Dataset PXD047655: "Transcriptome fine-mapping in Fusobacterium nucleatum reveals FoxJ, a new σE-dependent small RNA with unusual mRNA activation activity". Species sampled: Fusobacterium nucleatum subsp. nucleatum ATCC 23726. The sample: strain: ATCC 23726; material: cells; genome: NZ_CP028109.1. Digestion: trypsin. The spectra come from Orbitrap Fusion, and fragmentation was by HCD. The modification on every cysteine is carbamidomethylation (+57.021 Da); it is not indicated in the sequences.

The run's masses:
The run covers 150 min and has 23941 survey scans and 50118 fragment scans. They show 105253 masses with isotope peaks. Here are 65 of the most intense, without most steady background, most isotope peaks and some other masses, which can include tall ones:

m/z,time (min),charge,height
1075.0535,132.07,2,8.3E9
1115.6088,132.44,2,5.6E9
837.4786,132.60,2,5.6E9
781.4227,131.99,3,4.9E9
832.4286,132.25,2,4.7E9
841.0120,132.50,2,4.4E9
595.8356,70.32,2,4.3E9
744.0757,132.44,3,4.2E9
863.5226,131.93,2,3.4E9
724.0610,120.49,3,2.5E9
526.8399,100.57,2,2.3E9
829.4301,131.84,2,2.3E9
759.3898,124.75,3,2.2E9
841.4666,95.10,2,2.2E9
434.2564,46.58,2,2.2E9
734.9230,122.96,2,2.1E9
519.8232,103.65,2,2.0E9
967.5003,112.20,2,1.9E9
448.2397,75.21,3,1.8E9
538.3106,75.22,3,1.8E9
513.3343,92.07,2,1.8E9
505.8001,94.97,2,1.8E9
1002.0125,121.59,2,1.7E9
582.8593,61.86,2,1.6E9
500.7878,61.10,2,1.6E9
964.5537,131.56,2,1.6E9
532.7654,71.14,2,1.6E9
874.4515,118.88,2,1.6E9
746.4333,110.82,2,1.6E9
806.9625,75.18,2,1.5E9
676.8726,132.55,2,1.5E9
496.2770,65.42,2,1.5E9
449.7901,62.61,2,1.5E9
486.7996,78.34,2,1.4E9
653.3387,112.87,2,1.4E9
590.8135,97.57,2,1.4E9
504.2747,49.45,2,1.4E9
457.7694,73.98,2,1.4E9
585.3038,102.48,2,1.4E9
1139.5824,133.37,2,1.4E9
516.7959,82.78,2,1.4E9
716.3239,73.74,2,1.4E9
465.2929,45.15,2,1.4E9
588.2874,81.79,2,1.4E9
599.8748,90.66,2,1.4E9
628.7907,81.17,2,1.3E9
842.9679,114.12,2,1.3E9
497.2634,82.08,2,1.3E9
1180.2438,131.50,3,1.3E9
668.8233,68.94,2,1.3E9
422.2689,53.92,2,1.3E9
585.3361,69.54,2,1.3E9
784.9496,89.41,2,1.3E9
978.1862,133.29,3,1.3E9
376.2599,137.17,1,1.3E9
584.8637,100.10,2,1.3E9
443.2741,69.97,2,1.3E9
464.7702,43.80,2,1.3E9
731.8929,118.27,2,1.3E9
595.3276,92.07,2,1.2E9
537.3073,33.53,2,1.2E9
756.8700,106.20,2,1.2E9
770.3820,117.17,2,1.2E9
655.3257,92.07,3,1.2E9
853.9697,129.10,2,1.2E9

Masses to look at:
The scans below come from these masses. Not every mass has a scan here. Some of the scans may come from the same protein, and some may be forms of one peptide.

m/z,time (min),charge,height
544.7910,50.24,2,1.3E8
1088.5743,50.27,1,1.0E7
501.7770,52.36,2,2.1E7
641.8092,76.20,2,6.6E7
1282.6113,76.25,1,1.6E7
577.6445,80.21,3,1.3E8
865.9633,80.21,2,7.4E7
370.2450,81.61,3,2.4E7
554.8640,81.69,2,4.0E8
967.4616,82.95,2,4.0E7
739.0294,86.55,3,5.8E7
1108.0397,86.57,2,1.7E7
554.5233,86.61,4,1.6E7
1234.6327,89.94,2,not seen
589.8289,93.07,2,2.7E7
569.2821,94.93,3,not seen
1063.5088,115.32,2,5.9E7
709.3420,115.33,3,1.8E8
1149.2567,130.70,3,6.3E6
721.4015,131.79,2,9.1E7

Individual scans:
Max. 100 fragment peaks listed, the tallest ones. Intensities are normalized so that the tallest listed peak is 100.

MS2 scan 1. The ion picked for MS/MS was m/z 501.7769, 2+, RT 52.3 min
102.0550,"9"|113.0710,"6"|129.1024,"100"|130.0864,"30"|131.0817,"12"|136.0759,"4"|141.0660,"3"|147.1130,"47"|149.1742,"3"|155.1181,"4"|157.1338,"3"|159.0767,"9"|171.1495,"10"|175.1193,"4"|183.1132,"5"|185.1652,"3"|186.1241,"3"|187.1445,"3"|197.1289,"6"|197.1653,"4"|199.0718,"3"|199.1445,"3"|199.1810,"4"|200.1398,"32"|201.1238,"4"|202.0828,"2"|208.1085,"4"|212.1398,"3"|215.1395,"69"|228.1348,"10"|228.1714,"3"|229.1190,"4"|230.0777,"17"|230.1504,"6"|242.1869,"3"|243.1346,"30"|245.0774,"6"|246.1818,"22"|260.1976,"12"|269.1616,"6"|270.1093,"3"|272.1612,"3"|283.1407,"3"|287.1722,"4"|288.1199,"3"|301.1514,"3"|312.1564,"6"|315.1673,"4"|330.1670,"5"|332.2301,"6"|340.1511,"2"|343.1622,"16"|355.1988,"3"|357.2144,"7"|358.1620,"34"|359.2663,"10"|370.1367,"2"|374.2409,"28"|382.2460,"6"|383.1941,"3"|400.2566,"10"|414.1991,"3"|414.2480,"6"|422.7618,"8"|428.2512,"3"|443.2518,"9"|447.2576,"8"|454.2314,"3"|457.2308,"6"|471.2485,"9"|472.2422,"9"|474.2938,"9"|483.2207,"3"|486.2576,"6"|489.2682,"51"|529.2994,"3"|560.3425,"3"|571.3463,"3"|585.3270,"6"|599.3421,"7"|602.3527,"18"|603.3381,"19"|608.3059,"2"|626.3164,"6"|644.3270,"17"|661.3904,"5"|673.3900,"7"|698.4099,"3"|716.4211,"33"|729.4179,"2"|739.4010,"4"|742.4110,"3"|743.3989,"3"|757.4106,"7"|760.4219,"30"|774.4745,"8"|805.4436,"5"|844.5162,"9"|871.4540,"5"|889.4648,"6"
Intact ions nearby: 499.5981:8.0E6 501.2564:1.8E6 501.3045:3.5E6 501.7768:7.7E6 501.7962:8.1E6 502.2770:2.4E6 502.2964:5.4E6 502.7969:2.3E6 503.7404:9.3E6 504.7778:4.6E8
Candidates, best first: {"LESAIN[Deamidated]NLK": "98%"}
Protein: Phosphoglycerate kinase (pgk, Q8RFN7)
Matched peaks: y(1)-H2O (129.1024), a(2) (215.1395), y(4) (489.2682), y(1) (147.1130), y(7) (760.4219), b(2) (243.1346), y(1)-NH3 (130.0864), y(3) (374.2409), y(5) (602.3527), int(IN[Deamidated]N) (343.1622), y(2) (260.1976), imm. E (102.0550), y(4)-NH3 (472.2422), y(6) (673.3900), y(3)-NH3 (357.2144), b(3)-H2O (312.1564), y(5)-NH3 (585.3270), y(8) (889.4648), y(8)-H2O (871.4540), b(3) (330.1670), int(SAI) (272.1612), y(7)-NH3 (743.3989), y(2)-H2O (242.1869), b(4)-H2O (383.1941), y(7)-H2O (742.4110), int(AIN[Deamidated]N) (414.1991), int(ESA) (288.1199), int(ESA-H2O) (270.1093)

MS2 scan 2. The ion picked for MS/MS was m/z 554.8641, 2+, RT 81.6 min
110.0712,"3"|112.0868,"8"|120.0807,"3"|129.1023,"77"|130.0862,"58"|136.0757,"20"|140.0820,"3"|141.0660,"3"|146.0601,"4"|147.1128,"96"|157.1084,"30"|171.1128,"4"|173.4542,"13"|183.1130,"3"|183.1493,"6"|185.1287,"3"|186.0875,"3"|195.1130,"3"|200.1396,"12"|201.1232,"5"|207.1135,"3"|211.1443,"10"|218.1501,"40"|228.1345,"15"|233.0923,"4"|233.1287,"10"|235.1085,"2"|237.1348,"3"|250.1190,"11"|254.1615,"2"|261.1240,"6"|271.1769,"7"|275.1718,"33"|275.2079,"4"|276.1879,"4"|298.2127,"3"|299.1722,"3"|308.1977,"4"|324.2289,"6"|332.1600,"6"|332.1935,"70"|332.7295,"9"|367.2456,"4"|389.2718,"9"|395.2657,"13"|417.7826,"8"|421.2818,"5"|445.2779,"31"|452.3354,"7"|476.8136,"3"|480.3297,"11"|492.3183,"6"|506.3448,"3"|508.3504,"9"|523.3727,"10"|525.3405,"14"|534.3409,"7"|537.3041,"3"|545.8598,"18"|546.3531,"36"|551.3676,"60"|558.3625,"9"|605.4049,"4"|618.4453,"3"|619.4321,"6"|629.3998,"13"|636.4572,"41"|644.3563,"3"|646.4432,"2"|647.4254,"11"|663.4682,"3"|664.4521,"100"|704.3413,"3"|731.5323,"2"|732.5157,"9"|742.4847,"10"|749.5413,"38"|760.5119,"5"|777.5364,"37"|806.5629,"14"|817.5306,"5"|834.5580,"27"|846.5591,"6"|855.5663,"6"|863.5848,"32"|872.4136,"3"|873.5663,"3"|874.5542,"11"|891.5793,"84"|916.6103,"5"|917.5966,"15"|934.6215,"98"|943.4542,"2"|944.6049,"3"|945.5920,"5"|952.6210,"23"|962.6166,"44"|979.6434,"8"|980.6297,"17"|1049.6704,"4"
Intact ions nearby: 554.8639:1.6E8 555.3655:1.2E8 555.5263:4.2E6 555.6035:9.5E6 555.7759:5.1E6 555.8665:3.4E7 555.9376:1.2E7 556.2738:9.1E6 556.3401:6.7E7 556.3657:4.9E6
Candidates, best first: {"RPLIAILGGAK": "99%"}
Protein: Phosphoglycerate kinase (pgk, Q8RFN7)
Matched peaks: b(6) (664.4521), a(10) (934.6215), y(1) (147.1128), b(9) (891.5793), y(1)-H2O (129.1023), y(4) (332.1935), b(5) (551.3676), y(1)-NH3 (130.0862), b(10) (962.6166), a(6) (636.4572), y(2) (218.1501), a(7) (749.5413), b(7) (777.5364), p-NH3++ (546.3531), y(3) (275.1718), a(9) (863.5848), y(5) (445.2779), b(8) (834.5580), y(10) (952.6210), p-H2O++ (545.8598), int(LGG) (228.1345), a(8) (806.5629), y(7) (629.3998), int(PLIA) (395.2657), y(2)-H2O (200.1396), b(4) (480.3297), b(6)-NH3 (647.4254), b(9)-NH3 (874.5542), int(PL) (211.1443), y(8) (742.4847), a(5) (523.3727), b(6)++ (332.7295), int(PLIAI) (508.3504), y(6) (558.3625), b(7)++ (389.2718), b(8)++ (417.7826), imm. R-NH3 (112.0868), a(4) (452.3354), b(5)-NH3 (534.3409), int(PL-CO) (183.1493), int(PLI) (324.2289), y(9) (855.5663), b(8)-NH3 (817.5306), b(7)-NH3 (760.5119), b(10)-NH3 (945.5920), y(2)-NH3 (201.1232), int(LG) (171.1128), b(3) (367.2456), b(5)++ (276.1879), y(10)++ (476.8136), int(GGA) (186.0875), int(IA) (185.1287), int(LGGA) (299.1722), b(9)-H2O (873.5663), int(LIA) (298.2127), b(2)-NH3 (237.1348), b(10)-H2O (944.6049), b(6)-H2O (646.4432), b(2) (254.1615)

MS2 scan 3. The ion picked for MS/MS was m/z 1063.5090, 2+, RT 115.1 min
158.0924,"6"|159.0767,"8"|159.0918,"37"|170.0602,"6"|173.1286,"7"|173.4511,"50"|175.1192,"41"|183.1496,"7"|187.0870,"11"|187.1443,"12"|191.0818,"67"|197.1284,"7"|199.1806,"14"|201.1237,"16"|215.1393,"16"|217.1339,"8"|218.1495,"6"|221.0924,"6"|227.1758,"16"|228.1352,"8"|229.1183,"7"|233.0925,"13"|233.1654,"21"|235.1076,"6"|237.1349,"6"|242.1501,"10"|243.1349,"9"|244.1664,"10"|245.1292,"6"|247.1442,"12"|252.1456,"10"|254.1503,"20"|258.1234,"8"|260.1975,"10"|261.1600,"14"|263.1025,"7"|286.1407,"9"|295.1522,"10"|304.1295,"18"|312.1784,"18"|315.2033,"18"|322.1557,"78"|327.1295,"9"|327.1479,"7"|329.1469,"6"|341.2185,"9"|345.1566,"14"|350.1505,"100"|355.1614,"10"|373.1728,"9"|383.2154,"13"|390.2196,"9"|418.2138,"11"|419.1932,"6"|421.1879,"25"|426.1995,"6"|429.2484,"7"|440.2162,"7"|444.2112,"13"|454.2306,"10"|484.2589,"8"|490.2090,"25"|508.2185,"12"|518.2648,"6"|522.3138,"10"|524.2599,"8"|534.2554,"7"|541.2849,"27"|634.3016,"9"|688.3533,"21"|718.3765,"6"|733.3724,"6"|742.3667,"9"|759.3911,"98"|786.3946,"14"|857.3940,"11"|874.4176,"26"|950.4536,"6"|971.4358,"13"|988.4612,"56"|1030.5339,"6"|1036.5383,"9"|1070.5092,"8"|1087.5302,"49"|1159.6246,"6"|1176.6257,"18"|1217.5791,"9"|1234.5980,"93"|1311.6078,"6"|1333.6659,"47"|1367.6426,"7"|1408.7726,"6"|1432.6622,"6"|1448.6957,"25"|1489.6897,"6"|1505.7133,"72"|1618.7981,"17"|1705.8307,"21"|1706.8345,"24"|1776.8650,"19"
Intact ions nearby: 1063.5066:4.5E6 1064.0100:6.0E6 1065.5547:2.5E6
Candidates, best first: {"YWASLGDVFVNDAFGTAHR": "99%"}
Protein: Phosphoglycerate kinase (pgk, Q8RFN7)
Matched peaks: b(2) (350.1505), y(7) (759.3911), y(11) (1234.5980), a(2) (322.1557), y(14) (1505.7133), y(9) (988.4612), y(10) (1087.5302), y(12) (1333.6659), y(1) (175.1192), imm. W (159.0918), y(5) (541.2849), y(8) (874.4176), y(13) (1448.6957), b(3) (421.1879), b(4)-H2O (490.2090), y(16) isotope (1706.8345), y(6) (688.3533), y(16) (1705.8307), y(17) (1776.8650), y(2) (312.1784), y(15) (1618.7981), int(SL) (201.1237), int(WAS) (345.1566), y(9)-NH3 (971.4358), y(3) (383.2154), int(VF) (247.1442), b(4) (508.2185), y(8)-NH3 (857.3940), y(2)-NH3 (295.1522), y(11)-NH3 (1217.5791), y(7)-NH3 (742.3667), int(SLGD) (373.1728), int(LGD) (286.1407), int(AS) (159.0767), y(4) (484.2589), int(WA) (258.1234), y(5)-NH3 (524.2599), y(10)-NH3 (1070.5092), int(WAS-H2O) (327.1479), int(SL-CO) (173.1286), int(VND) (329.1469), int(GDVF) (419.1932), y(1)-NH3 (158.0924)

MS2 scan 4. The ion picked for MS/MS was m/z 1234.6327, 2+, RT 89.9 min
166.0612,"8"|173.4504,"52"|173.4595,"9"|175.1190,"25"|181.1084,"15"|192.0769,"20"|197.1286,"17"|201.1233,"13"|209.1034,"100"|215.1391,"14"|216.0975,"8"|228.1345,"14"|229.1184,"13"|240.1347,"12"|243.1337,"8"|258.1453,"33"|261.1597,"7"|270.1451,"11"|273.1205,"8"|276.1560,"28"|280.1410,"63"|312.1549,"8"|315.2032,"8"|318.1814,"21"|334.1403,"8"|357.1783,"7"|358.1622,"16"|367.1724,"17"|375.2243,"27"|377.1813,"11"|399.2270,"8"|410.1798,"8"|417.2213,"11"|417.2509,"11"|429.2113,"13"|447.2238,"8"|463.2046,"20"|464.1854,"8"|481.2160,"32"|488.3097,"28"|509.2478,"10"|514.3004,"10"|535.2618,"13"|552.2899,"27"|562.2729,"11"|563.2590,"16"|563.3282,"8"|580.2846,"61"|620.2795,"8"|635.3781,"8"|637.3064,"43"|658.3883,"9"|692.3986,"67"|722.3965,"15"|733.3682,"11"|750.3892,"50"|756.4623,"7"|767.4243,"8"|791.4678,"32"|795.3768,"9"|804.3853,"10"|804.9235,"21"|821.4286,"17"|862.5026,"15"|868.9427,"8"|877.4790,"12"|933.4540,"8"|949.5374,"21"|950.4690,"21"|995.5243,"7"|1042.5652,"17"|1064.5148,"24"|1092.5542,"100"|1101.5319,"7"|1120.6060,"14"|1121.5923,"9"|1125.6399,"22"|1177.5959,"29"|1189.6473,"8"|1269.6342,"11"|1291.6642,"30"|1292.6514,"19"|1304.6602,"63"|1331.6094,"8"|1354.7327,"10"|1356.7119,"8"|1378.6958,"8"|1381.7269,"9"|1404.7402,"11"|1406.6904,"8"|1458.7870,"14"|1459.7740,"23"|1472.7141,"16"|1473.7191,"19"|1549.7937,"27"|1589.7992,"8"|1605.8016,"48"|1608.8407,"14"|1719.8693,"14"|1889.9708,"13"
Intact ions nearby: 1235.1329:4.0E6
Candidates, best first: {"AHASNVGIAENIGNGNSAVGFLVEK": "99%"}
Protein: Phosphoglycerate kinase (pgk, Q8RFN7)
Matched peaks: b(2) (209.1034), y(6) (692.3986), b(3) (280.1410), b(6) (580.2846), b(8) (750.3892), b(7) (637.3064), y(2)-H2O (258.1453), b(5) (481.2160), y(7) (791.4678), y(13) (1291.6642), b(12) (1177.5959), y(2) (276.1560), y(4) (488.3097), y(3) (375.2243), a(6) (552.2899), b(11) (1064.5148), b(10) (950.4690), int(GFL) (318.1814), y(9) (949.5374), b(5)-H2O (463.2046), b(4) (367.1724), b(9) (821.4286), b(6)-NH3 (563.2590), a(8) (722.3965), y(8) (862.5026), a(2) (181.1084), y(11) (1120.6060), int(NI) (228.1345), int(VE) (229.1184), int(VE-CO) (201.1233), b(6)-H2O (562.2729), y(14) (1404.7402), b(8)-NH3 (733.3682), int(VGFL) (417.2509), b(17)-NH3++ (795.3768), b(7)-NH3 (620.2795), y(5) (635.3781), int(HASN) (410.1798), b(5)-NH3 (464.1854), int(ASN) (273.1205), int(FL) (261.1597), int(ENI) (357.1783)

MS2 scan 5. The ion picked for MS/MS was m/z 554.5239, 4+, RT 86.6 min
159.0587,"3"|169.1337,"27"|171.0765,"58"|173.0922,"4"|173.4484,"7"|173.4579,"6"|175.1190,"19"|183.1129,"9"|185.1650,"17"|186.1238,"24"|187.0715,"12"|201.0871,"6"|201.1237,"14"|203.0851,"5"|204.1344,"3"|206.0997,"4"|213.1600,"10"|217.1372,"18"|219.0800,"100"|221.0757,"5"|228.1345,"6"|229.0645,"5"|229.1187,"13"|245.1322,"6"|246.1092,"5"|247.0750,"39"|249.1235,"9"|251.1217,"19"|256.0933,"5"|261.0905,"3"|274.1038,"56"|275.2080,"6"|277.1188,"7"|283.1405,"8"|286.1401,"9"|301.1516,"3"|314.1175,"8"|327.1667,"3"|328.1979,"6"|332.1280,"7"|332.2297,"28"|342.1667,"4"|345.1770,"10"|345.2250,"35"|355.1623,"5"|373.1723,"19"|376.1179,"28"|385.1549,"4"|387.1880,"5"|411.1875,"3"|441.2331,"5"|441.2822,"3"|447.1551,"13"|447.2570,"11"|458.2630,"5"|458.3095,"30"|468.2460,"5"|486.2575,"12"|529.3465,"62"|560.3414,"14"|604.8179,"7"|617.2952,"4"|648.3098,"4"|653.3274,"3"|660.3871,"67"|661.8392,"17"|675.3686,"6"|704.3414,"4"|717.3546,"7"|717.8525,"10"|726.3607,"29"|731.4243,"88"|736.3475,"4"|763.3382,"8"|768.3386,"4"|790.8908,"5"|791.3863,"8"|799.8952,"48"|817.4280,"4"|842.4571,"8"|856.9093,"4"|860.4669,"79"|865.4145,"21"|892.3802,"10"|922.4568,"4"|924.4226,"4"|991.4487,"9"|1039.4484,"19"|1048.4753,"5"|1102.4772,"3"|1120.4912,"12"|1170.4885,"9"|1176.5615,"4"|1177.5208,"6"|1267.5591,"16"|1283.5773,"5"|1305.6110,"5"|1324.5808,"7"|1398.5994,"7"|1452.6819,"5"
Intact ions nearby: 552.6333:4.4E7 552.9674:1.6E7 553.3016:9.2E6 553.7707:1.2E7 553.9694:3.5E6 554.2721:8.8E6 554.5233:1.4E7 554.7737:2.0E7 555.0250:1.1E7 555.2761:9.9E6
Candidates, best first: {"SGEVLMFENTRFEDLDGKK": "99%"}
Protein: Phosphoglycerate kinase (pgk, Q8RFN7)
Matched peaks: b(3) (274.1038), y(13)++ (799.8952), y(12)++ (726.3607), y(3) (332.2297), y(14)++ (865.4145), b(4) (373.1723), y(11)++ (661.8392), y(5) (560.3414), b(5) (486.2575), y(4) (447.2570), a(4) (345.1770), y(12)-NH3++ (717.8525), int(GEV) (286.1401), y(13)-NH3++ (791.3863), y(12)-H2O++ (717.3546), y(10)++ (604.8179), y(2) (275.2080), y(6) (675.3686), b(4)-H2O (355.1623), y(13)-H2O++ (790.8908), a(5) (458.2630), b(3)-H2O (256.0933), a(3) (246.1092), b(5)-H2O (468.2460), y(14)-NH3++ (856.9093), b(6) (617.2952), int(DGK) (301.1516), y(11)-NH3++ (653.3274)
Probable co-eluting peptide: DMEAMAIGLR, charge 2, m/z 553.77; its peaks: y(1) (175.1190), b(2) (247.0750), y(3) (345.2250), b(3) (376.1179), b(4) (447.1551), y(4) (458.3095), y(5) (529.3465), y(6) (660.3871), y(7) (731.4243), y(8) (860.4669)

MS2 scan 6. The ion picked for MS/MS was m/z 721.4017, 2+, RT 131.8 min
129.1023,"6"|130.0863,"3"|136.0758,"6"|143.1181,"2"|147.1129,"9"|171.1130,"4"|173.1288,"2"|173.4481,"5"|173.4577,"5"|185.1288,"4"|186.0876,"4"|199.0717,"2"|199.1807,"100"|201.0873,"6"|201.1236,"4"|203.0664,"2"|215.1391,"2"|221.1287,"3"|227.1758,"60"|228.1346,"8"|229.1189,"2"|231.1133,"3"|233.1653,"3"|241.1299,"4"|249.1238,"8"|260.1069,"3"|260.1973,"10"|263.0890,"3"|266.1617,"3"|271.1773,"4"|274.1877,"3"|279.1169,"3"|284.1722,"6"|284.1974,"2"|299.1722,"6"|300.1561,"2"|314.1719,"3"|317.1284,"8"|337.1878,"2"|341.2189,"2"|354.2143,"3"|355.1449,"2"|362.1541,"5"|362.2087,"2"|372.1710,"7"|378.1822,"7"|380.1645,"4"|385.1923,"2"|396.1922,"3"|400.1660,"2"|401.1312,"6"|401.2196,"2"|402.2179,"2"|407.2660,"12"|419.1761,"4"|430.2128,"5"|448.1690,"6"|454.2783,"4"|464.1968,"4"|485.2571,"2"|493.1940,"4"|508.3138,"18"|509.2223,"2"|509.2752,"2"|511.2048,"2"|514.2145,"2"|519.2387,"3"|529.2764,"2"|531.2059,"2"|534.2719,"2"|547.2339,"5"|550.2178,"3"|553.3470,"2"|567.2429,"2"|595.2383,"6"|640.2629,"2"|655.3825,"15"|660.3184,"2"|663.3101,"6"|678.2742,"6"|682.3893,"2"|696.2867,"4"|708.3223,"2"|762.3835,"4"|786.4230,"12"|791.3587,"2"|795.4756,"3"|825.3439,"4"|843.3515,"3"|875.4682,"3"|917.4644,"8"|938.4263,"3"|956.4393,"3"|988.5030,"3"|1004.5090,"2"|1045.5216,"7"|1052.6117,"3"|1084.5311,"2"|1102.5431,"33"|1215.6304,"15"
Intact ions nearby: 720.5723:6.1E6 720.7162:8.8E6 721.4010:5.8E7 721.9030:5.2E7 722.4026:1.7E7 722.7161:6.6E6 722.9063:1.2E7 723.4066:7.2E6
Candidates, best first: {"ILIGGAMMFTFLK": "99%"}
Protein: Phosphoglycerate kinase (pgk, Q8RFN7)
Matched peaks: a(2) (199.1807), b(2) (227.1758), y(10) (1102.5431), y(4) (508.3138), y(11) (1215.6304), y(5) (655.3825), y(3) (407.2660), y(6) (786.4230), y(2) (260.1973), y(1) (147.1129), y(7) (917.4644), int(IGG) (228.1346), int(FT) (249.1238), int(GGAM) (317.1284), int(FTF-H2O) (378.1822), y(9) (1045.5216), int(IGGA) (299.1722), y(1)-H2O (129.1023), int(MFT-H2O) (362.1541), int(IG) (171.1130), int(GGA) (186.0876), int(MFT) (380.1645), int(MM) (263.0890), int(FTF) (396.1922), y(1)-NH3 (130.0863), int(GAM) (260.1069), y(8) (988.5030), int(FT-H2O) (231.1133), int(MF) (279.1169), int(FT-CO) (221.1287), int(TFL) (362.2087), int(LIG) (284.1974), int(IG-CO) (143.1181), y(10)-H2O (1084.5311), int(MMFT) (511.2048), int(LIGG) (341.2189), int(FTFL) (509.2752)
Probable co-eluting peptide: SDMVEDEELLELVEMEVR, charge 3, m/z 722.34; its peaks: b(2) (203.0664), y(2) (274.1877), y(4) (534.2719), y(5) (663.3101), y(6) (762.3835), y(7) (875.4682), y(8) (1004.5090)

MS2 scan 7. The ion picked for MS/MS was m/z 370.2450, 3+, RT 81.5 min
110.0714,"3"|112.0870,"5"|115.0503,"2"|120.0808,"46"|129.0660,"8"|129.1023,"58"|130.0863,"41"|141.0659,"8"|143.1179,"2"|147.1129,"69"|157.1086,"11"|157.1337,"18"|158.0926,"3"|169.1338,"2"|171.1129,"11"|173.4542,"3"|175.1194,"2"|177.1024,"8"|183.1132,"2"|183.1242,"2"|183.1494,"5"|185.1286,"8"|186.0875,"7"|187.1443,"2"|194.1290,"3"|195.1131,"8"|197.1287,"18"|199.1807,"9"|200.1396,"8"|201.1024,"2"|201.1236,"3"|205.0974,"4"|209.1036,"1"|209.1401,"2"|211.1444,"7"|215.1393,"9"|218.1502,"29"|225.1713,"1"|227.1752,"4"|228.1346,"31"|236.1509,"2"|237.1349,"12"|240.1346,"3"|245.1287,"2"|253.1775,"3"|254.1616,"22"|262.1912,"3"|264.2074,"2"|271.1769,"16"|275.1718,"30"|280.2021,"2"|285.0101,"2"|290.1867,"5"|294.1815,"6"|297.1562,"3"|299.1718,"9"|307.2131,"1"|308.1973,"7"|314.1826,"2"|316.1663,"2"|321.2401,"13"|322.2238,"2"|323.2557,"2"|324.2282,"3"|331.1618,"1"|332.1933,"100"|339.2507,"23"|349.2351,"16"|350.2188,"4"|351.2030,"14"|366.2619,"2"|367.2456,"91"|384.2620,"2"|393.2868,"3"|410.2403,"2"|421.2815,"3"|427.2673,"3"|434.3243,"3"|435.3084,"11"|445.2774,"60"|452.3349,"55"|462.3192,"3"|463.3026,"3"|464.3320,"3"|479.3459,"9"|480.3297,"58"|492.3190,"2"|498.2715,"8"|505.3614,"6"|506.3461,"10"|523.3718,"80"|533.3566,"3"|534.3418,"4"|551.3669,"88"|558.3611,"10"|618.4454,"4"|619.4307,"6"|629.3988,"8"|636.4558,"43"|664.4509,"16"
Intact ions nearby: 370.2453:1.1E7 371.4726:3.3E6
The same neutral mass as scan 2, at another charge and at about the same time. Shared peaks include scan 2's b(6), y(1), y(2), y(3), y(4), y(5), y(6) and y(7).
Candidates, best first: {"RPLIAILGGAK": "99%"}
Protein: Phosphoglycerate kinase (pgk, Q8RFN7)
Matched peaks: y(4) (332.1933), b(3) (367.2456), b(5) (551.3669), a(5) (523.3718), y(1) (147.1129), y(5) (445.2774), y(1)-H2O (129.1023), b(4) (480.3297), a(4) (452.3349), a(6) (636.4558), y(1)-NH3 (130.0863), int(LGG) (228.1346), y(3) (275.1718), y(2) (218.1502), a(3) (339.2507), b(2) (254.1616), int(IA-CO) (157.1337), b(6) (664.4509), b(3)-H2O (349.2351), b(2)-NH3 (237.1349), int(LG) (171.1129), y(6) (558.3611), int(LI-CO) (199.1807), int(LGGA) (299.1718), y(7) (629.3988), y(2)-H2O (200.1396), int(IA) (185.1286), int(GA) (129.0660), int(PL) (211.1444), int(GGA) (186.0875), int(PL-CO) (183.1494), imm. R-NH3 (112.0870), b(3)-NH3 (350.2188), b(5)-NH3 (534.3418), int(LI) (227.1752), b(4)-NH3 (463.3026), y(2)-NH3 (201.1236), b(4)-H2O (462.3192), b(5)-H2O (533.3566), int(PLI) (324.2282), int(GG) (115.0503), y(4)-H2O (314.1826), b(2)-H2O (236.1509), int(LG-CO) (143.1179), b(3)-H2O++ (175.1194)

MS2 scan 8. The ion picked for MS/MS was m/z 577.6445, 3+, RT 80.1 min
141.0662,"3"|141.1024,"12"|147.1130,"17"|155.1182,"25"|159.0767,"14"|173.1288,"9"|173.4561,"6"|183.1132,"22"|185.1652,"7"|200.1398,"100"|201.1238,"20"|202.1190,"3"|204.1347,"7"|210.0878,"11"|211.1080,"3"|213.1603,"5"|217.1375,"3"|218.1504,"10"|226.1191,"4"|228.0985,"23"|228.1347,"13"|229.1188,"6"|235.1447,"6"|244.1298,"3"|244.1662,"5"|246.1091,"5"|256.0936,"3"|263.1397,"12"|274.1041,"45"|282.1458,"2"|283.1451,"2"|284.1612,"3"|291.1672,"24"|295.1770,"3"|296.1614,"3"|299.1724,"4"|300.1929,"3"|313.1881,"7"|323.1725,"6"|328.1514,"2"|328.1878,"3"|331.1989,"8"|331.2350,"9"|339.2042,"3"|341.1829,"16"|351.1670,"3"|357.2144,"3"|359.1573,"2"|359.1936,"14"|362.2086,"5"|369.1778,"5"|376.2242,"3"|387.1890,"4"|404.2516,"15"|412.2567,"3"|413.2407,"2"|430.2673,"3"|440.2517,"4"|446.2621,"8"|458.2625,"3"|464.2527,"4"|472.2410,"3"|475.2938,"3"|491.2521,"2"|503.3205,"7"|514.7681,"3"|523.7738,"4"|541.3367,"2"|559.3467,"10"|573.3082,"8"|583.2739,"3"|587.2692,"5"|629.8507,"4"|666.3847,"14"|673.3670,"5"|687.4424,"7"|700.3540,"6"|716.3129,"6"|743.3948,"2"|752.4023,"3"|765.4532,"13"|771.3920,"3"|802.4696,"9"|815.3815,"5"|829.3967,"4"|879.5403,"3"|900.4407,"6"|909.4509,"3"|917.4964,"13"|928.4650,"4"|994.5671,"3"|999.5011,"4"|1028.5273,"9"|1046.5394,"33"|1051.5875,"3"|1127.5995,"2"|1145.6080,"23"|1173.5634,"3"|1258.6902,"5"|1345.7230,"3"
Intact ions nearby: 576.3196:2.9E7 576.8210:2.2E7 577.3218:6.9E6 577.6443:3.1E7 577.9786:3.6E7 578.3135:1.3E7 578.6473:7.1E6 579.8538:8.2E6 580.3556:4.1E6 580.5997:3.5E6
Candidates, best first: {"NIGTSLVEDDKLDLAK": "99%"}
Protein: Phosphoglycerate kinase (pgk, Q8RFN7)
Matched peaks: a(2) (200.1398), y(9) (1046.5394), y(10) (1145.6080), int(GTS-H2O) (228.0985), y(2)-NH3 (201.1238), y(1) (147.1130), int(IGTS) (359.1936), int(GT) (159.0767), y(8) (917.4964), b(2) (228.1347), y(5) (559.3467), y(2) (218.1504), y(7) (802.4696), y(3) (331.2350), y(9)-H2O (1028.5273), y(10)++ (573.3082), y(4) (446.2621), y(6) (687.4424), int(LV-CO) (185.1652), int(VE) (229.1188), int(GTS) (246.1091), b(4)-NH3 (369.1778), y(11) (1258.6902), int(LV) (213.1603), y(12)++ (673.3670), y(11)++ (629.8507), y(9)++ (523.7738), int(DDKL) (472.2410), y(12) (1345.7230), y(9)-H2O++ (514.7681), int(DK) (244.1298), int(GT-H2O) (141.0662), y(14)++ (752.4023), b(2)-NH3 (211.1080), int(DKL) (357.2144), int(SLV) (300.1929), int(LDLA) (413.2407), y(10)-H2O (1127.5995), y(14)-H2O++ (743.3948), y(5)-H2O (541.3367), int(DDK) (359.1573)

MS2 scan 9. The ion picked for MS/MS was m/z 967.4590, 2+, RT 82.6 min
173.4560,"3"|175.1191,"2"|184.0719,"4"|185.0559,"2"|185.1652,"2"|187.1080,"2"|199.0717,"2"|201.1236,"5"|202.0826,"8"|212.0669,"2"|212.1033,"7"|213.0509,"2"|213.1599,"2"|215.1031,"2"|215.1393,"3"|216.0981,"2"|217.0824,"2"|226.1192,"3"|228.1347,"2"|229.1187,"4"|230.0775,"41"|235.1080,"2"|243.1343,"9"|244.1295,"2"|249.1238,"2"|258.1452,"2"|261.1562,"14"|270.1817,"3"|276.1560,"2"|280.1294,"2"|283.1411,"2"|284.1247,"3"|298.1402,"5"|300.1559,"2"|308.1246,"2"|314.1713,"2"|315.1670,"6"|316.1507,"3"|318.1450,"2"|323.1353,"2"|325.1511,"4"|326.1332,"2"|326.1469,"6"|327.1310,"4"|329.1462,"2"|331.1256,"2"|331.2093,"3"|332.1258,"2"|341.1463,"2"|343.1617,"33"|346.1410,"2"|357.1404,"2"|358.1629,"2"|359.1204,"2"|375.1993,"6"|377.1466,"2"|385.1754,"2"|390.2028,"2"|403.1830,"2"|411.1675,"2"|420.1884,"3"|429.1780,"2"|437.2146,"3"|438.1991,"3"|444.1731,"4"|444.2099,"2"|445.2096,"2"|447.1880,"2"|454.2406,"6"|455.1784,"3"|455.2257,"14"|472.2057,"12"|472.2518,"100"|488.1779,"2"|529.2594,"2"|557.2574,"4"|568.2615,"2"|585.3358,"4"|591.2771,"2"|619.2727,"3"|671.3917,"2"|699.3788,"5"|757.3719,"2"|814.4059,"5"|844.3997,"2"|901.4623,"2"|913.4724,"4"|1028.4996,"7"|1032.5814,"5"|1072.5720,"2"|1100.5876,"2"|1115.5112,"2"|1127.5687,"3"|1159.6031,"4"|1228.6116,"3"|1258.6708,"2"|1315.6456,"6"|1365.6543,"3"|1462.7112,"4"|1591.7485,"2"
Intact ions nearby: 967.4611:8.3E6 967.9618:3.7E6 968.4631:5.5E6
Candidates, best first: {"NDIEFSTVDVDNIPNNK": "99%"}
Protein: Phosphoglycerate kinase (pgk, Q8RFN7)
Matched peaks: y(4) (472.2518), b(2) (230.0775), b(3) (343.1617), y(4)-NH3 (455.2257), y(2) (261.1562), b(4) (472.2057), int(IE) (243.1343), a(2) (202.0826), y(9) (1028.4996), int(PN) (212.1033), y(3) (375.1993), a(3) (315.1670), y(4)-H2O (454.2406), int(PNN) (326.1469), y(12) (1315.6456), y(7) (814.4059), y(6) (699.3788), int(TV) (201.1236), int(TVD-H2O) (298.1402), y(8) (913.4724), b(3)-H2O (325.1511), y(5) (585.3358), int(DVDN) (444.1731), y(13) (1462.7112), int(DI) (229.1187), int(IE-CO) (215.1393), y(10) (1127.5687), b(5) (619.2727), b(4)-NH3 (455.1784), int(TVD) (316.1507), y(11) (1228.6116), int(DIE) (358.1629), y(2)-NH3 (244.1295), b(3)-NH3 (326.1332), int(FS) (235.1080), b(2)-NH3 (213.0509), int(VD) (215.1031), a(5) (591.2771), int(IEF) (390.2028), int(VDV) (314.1713), int(STVD) (403.1830), int(NI) (228.1347), a(4) (444.2099), b(2)-H2O (212.0669), int(VD-CO) (187.1080), int(VDN) (329.1462), y(14) (1591.7485)

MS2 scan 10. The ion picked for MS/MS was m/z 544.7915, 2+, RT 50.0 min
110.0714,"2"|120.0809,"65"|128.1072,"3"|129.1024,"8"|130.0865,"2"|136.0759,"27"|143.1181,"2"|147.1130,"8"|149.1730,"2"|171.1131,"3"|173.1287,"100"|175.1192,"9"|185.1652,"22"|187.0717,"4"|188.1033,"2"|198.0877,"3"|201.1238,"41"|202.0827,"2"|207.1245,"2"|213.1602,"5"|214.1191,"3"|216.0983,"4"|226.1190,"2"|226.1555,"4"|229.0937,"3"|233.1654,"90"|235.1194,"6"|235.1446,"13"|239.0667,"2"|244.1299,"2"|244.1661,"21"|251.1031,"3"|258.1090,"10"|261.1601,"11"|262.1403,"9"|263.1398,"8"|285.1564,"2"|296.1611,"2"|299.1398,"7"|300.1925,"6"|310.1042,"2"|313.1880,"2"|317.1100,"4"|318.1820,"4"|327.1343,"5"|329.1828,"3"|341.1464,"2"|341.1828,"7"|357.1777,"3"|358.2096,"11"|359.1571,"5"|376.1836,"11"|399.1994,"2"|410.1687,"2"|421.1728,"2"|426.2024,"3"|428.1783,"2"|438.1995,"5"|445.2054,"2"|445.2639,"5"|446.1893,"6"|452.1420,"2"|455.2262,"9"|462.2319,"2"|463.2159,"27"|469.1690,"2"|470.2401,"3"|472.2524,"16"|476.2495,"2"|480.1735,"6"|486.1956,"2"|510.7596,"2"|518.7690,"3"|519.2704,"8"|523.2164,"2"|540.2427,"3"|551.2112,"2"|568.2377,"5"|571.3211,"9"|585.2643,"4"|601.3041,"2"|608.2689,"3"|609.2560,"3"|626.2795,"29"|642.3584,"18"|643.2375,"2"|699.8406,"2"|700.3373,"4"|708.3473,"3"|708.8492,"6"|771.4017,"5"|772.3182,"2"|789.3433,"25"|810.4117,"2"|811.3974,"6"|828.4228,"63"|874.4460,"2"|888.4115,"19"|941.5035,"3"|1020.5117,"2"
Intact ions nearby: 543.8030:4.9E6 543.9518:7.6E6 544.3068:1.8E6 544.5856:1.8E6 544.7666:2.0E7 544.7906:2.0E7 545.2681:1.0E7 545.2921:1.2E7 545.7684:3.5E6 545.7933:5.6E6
Candidates, best first: {"FIGEAVNNPK": "99%"}
Protein: Phosphoglycerate kinase (pgk, Q8RFN7)
Matched peaks: a(2) (233.1654), imm. F (120.0809), y(8) (828.4228), y(2) (244.1661), y(6) (642.3584), y(4) (472.2524), y(3) (358.2096), b(2) (261.1601), int(GEA) (258.1090), y(4)-NH3 (455.2262), y(5) (571.3211), y(1) (147.1130), y(1)-H2O (129.1024), y(3)-NH3 (341.1828), y(8)-NH3 (811.3974), y(7) (771.4017), y(2)-H2O (226.1555), b(3) (318.1820), int(GEAV) (357.1777), y(9) (941.5035), y(1)-NH3 (130.0865), int(AVNN) (399.1994), int(AVN) (285.1564), y(8)-H2O (810.4117)
Probable co-eluting peptide: SIVYYSNDK, charge 2, m/z 544.77; its peaks: b(2) (201.1238), y(2) (262.1403), b(3) (300.1925), y(3) (376.1836), y(4) (463.2159), y(5) (626.2795), y(6) (789.3433), y(7) (888.4115)

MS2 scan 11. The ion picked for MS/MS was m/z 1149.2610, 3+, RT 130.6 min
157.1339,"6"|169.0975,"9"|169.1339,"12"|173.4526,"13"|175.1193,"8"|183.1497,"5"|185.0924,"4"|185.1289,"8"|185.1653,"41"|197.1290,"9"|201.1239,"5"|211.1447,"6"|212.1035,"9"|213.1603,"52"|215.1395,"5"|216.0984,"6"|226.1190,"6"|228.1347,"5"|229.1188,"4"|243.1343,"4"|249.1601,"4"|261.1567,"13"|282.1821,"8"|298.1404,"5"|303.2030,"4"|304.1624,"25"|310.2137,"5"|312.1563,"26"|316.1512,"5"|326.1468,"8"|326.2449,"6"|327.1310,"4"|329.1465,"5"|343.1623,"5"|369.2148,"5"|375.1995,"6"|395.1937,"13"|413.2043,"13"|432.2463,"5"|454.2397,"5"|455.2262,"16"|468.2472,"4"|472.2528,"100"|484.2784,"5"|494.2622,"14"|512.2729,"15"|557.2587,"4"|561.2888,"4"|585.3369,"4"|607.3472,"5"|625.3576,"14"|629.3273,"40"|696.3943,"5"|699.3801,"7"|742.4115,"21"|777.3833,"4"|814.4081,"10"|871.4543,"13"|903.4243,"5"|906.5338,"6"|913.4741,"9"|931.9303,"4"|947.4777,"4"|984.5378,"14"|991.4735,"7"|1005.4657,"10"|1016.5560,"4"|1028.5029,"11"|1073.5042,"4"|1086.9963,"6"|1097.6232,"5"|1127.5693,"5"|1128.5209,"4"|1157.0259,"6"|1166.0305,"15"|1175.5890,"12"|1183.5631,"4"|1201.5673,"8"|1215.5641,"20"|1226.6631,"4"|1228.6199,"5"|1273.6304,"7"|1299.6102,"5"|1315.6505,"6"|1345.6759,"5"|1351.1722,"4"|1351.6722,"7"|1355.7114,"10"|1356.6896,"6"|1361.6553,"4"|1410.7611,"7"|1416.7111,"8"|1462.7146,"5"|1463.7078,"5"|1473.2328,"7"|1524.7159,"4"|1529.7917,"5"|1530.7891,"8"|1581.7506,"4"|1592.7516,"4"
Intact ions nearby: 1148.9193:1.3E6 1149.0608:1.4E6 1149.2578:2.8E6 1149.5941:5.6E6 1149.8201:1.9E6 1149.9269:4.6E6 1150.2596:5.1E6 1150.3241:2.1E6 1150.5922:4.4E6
Relative to scan 9, the neutral mass is about 1511.86 Da heavier. Shared peaks include scan 9's y(6), y(7), y(8), y(9), y(10), y(11), y(12) and y(13).
Candidates, best first: {"IVLPVDTVIASEFKNDIEFSTVDVDNIPNNK": "90%"}
Protein: Phosphoglycerate kinase (pgk, Q8RFN7)
Matched peaks: y(4) (472.2528), b(2) (213.1603), a(2) (185.1653), int(PVD) (312.1563), y(4)-NH3 (455.2262), int(PVDTV) (512.2729), int(PVDTVI) (625.3576), int(PVDT) (413.2043), y(2) (261.1567), y(9) (1028.5029), y(7) (814.4081), y(8) (913.4741), int(PNN) (326.1468), y(6) (699.3801), y(12) (1315.6505), b(3) (326.2449), y(3) (375.1995), int(VDT) (316.1512), int(VDN) (329.1465), int(NDI) (343.1623), y(13) isotope (1463.7078), y(10) (1127.5693), y(4)-H2O (454.2397), int(VDT-H2O) (298.1404), int(VLP) (310.2137), y(24)-H2O++ (1345.6759), y(11) (1228.6199), y(13) (1462.7146), y(5) (585.3369)

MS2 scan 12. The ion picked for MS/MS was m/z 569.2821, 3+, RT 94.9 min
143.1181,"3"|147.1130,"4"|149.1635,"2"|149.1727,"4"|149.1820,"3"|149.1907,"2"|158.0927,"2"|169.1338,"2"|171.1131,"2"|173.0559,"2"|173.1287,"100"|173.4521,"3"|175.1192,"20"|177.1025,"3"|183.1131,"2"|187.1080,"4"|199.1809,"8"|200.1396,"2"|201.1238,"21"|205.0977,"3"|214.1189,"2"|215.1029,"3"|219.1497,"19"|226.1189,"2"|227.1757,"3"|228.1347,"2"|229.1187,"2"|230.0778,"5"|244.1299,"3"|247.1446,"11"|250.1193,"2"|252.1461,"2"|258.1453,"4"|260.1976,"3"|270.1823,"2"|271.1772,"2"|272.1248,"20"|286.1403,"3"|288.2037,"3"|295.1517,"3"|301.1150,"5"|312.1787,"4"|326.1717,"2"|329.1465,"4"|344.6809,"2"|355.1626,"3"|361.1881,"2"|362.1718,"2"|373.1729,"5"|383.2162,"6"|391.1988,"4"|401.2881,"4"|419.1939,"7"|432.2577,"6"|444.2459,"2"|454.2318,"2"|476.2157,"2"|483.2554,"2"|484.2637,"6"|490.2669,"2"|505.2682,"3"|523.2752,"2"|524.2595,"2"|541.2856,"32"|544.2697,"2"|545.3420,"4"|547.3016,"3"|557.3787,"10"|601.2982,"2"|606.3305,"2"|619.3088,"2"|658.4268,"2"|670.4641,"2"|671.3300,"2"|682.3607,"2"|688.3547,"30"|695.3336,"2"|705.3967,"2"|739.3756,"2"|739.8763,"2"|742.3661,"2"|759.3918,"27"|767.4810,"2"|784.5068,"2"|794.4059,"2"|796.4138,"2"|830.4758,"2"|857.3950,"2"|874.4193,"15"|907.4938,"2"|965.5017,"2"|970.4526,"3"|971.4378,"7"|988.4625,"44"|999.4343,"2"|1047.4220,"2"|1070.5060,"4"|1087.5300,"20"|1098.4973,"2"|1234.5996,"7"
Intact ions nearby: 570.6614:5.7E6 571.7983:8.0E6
Against scan 3, the neutral mass is about 420.18 Da lighter. Shared peaks include scan 3's y(4), y(5), y(6), y(7), y(8), y(9), y(10) and y(11).
Candidates, best first: {"SLGDVFVNDAFGTAHR": "99%"}
Protein: Phosphoglycerate kinase (pgk, Q8RFN7)
Matched peaks: a(2) (173.1287), y(9) (988.4625), y(5) (541.2856), y(6) (688.3547), y(7) (759.3918), b(2) (201.1238), y(10) (1087.5300), int(GDV) (272.1248), y(1) (175.1192), int(VF-CO) (219.1497), y(8) (874.4193), int(VF) (247.1446), y(11) (1234.5996), int(GDVF) (419.1939), y(9)-NH3 (971.4378), y(3) (383.2162), y(4) (484.2637), int(ND) (230.0778), b(4) (373.1729), int(NDA) (301.1150), y(2) (312.1787), int(DV-CO) (187.1080), y(10)-NH3 (1070.5060), int(VND) (329.1465), b(3) (258.1453), b(4)-H2O (355.1626), int(LG-CO) (143.1181), int(LGD) (286.1403), int(DV) (215.1029), y(2)-NH3 (295.1517), int(FG-CO) (177.1025), y(9)-H2O (970.4526), int(FG) (205.0977), int(FVND) (476.2157), int(VN) (214.1189), y(5)-NH3 (524.2595), y(1)-NH3 (158.0927), b(5)-H2O (454.2318), y(6)-NH3 (671.3300), int(DVF) (362.1718), int(GD) (173.0559), y(5)-H2O (523.2752), b(2)-H2O (183.1131), y(10)++ (544.2697), y(8)-NH3 (857.3950), y(6)++ (344.6809), b(6)-H2O (601.2982), y(7)-NH3 (742.3661), b(6) (619.3088), int(LG) (171.1131), int(FVN) (361.1881)

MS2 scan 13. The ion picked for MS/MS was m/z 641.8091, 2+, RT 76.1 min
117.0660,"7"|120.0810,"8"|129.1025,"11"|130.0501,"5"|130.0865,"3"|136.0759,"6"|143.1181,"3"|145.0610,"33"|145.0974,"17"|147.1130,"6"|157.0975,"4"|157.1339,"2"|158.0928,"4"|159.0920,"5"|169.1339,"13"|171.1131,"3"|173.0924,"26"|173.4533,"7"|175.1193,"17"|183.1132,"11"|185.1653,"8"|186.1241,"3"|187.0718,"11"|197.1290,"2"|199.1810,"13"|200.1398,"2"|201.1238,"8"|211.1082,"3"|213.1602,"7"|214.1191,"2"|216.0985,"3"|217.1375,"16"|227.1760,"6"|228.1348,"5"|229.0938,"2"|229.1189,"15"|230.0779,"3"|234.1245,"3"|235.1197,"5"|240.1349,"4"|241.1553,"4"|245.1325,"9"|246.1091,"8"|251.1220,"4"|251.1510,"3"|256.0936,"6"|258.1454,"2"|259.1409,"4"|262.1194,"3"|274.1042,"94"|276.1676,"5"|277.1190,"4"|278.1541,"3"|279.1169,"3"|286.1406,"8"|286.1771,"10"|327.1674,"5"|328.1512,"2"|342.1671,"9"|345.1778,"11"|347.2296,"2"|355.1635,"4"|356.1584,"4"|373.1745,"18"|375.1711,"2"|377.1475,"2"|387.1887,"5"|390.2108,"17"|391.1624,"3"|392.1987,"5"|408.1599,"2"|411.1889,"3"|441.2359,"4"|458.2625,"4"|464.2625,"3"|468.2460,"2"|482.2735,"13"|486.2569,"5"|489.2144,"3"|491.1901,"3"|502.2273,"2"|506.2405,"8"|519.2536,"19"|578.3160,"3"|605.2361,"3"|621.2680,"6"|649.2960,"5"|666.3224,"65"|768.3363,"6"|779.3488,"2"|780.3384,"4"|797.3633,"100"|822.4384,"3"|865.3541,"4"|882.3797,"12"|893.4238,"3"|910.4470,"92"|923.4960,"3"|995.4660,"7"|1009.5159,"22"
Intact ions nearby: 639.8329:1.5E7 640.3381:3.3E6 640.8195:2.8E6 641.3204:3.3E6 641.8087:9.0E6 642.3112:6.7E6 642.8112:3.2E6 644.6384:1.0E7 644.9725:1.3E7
Relative to scan 5, the neutral mass is about 932.46 Da lighter. Recurring here: scan 5's b(3), b(4) and b(5).
Candidates, best first: {"SGEVLMFENTR": "99%"}
Protein: Phosphoglycerate kinase (pgk, Q8RFN7)
Matched peaks: y(6) (797.3633), b(3) (274.1042), y(7) (910.4470), y(5) (666.3224), b(2) (145.0610), y(8) (1009.5159), y(4) (519.2536), b(4) (373.1745), y(3) (390.2108), y(1) (175.1193), int(LM-CO) (217.1375), int(EV) (229.1189), a(4) (345.1778), int(GE) (187.0718), int(LM) (245.1325), int(GEV) (286.1406), int(EV-CO) (201.1238), a(3) (246.1091), imm. F (120.0810), int(VL-CO) (185.1653), int(VL) (213.1602), a(2) (117.0660), b(3)-H2O (256.0936), y(2) (276.1676), y(5)-NH3 (649.2960), b(5) (486.2569), y(6)-NH3 (780.3384), b(4)-H2O (355.1635), int(MF-CO) (251.1220), y(1)-NH3 (158.0928), a(5) (458.2625), y(2)-NH3 (259.1409), int(FE) (277.1190), int(NT) (216.0985), int(MF) (279.1169), int(FEN) (391.1624), int(EV-H2O) (211.1082), b(5)-H2O (468.2460), y(4)-NH3 (502.2273), int(MFE) (408.1599), y(6)-H2O (779.3488)
Probable co-eluting peptide: TAIINFDNNMK, charge 2, m/z 640.82; its peaks: y(1) (147.1130), b(2) (173.0924), y(2) (278.1541), b(3) (286.1771), y(3) (392.1987), y(4) (506.2405), y(5) (621.2680), y(6) (768.3363), y(7) (882.3797), y(8) (995.4660)

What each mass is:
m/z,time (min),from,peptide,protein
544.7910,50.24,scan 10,FIGEAVNNPK,pgk
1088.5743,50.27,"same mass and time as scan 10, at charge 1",FIGEAVNNPK,pgk
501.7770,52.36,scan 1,LESAIN[Deamidated]NLK,pgk
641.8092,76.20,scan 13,SGEVLMFENTR,pgk
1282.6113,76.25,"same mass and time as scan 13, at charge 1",SGEVLMFENTR,pgk
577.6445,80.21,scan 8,NIGTSLVEDDKLDLAK,pgk
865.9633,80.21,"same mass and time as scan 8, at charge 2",NIGTSLVEDDKLDLAK,pgk
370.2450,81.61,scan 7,RPLIAILGGAK,pgk
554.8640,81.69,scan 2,RPLIAILGGAK,pgk
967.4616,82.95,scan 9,NDIEFSTVDVDNIPNNK,pgk
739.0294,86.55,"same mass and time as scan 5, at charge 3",SGEVLMFENTRFEDLDGKK,pgk
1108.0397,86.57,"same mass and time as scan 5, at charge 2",SGEVLMFENTRFEDLDGKK,pgk
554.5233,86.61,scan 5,SGEVLMFENTRFEDLDGKK,pgk
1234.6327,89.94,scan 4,AHASNVGIAENIGNGNSAVGFLVEK,pgk
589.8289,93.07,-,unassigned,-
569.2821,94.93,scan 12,SLGDVFVNDAFGTAHR,pgk
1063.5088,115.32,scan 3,YWASLGDVFVNDAFGTAHR,pgk
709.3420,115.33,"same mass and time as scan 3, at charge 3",YWASLGDVFVNDAFGTAHR,pgk
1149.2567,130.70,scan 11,IVLPVDTVIASEFKNDIEFSTVDVDNIPNNK,pgk
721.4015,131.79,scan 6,ILIGGAMMFTFLK,pgk

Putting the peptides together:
- Scans 1, 2, 3, 4, 5, 6, 7, 8, 9, 10, 11, 12 and 13: 12 peptides of Phosphoglycerate kinase (pgk, Q8RFN7). These scans cover residues 99-126, 137-180, 184-204, 222-234, 239-254 and 264-294 of its 398 residues.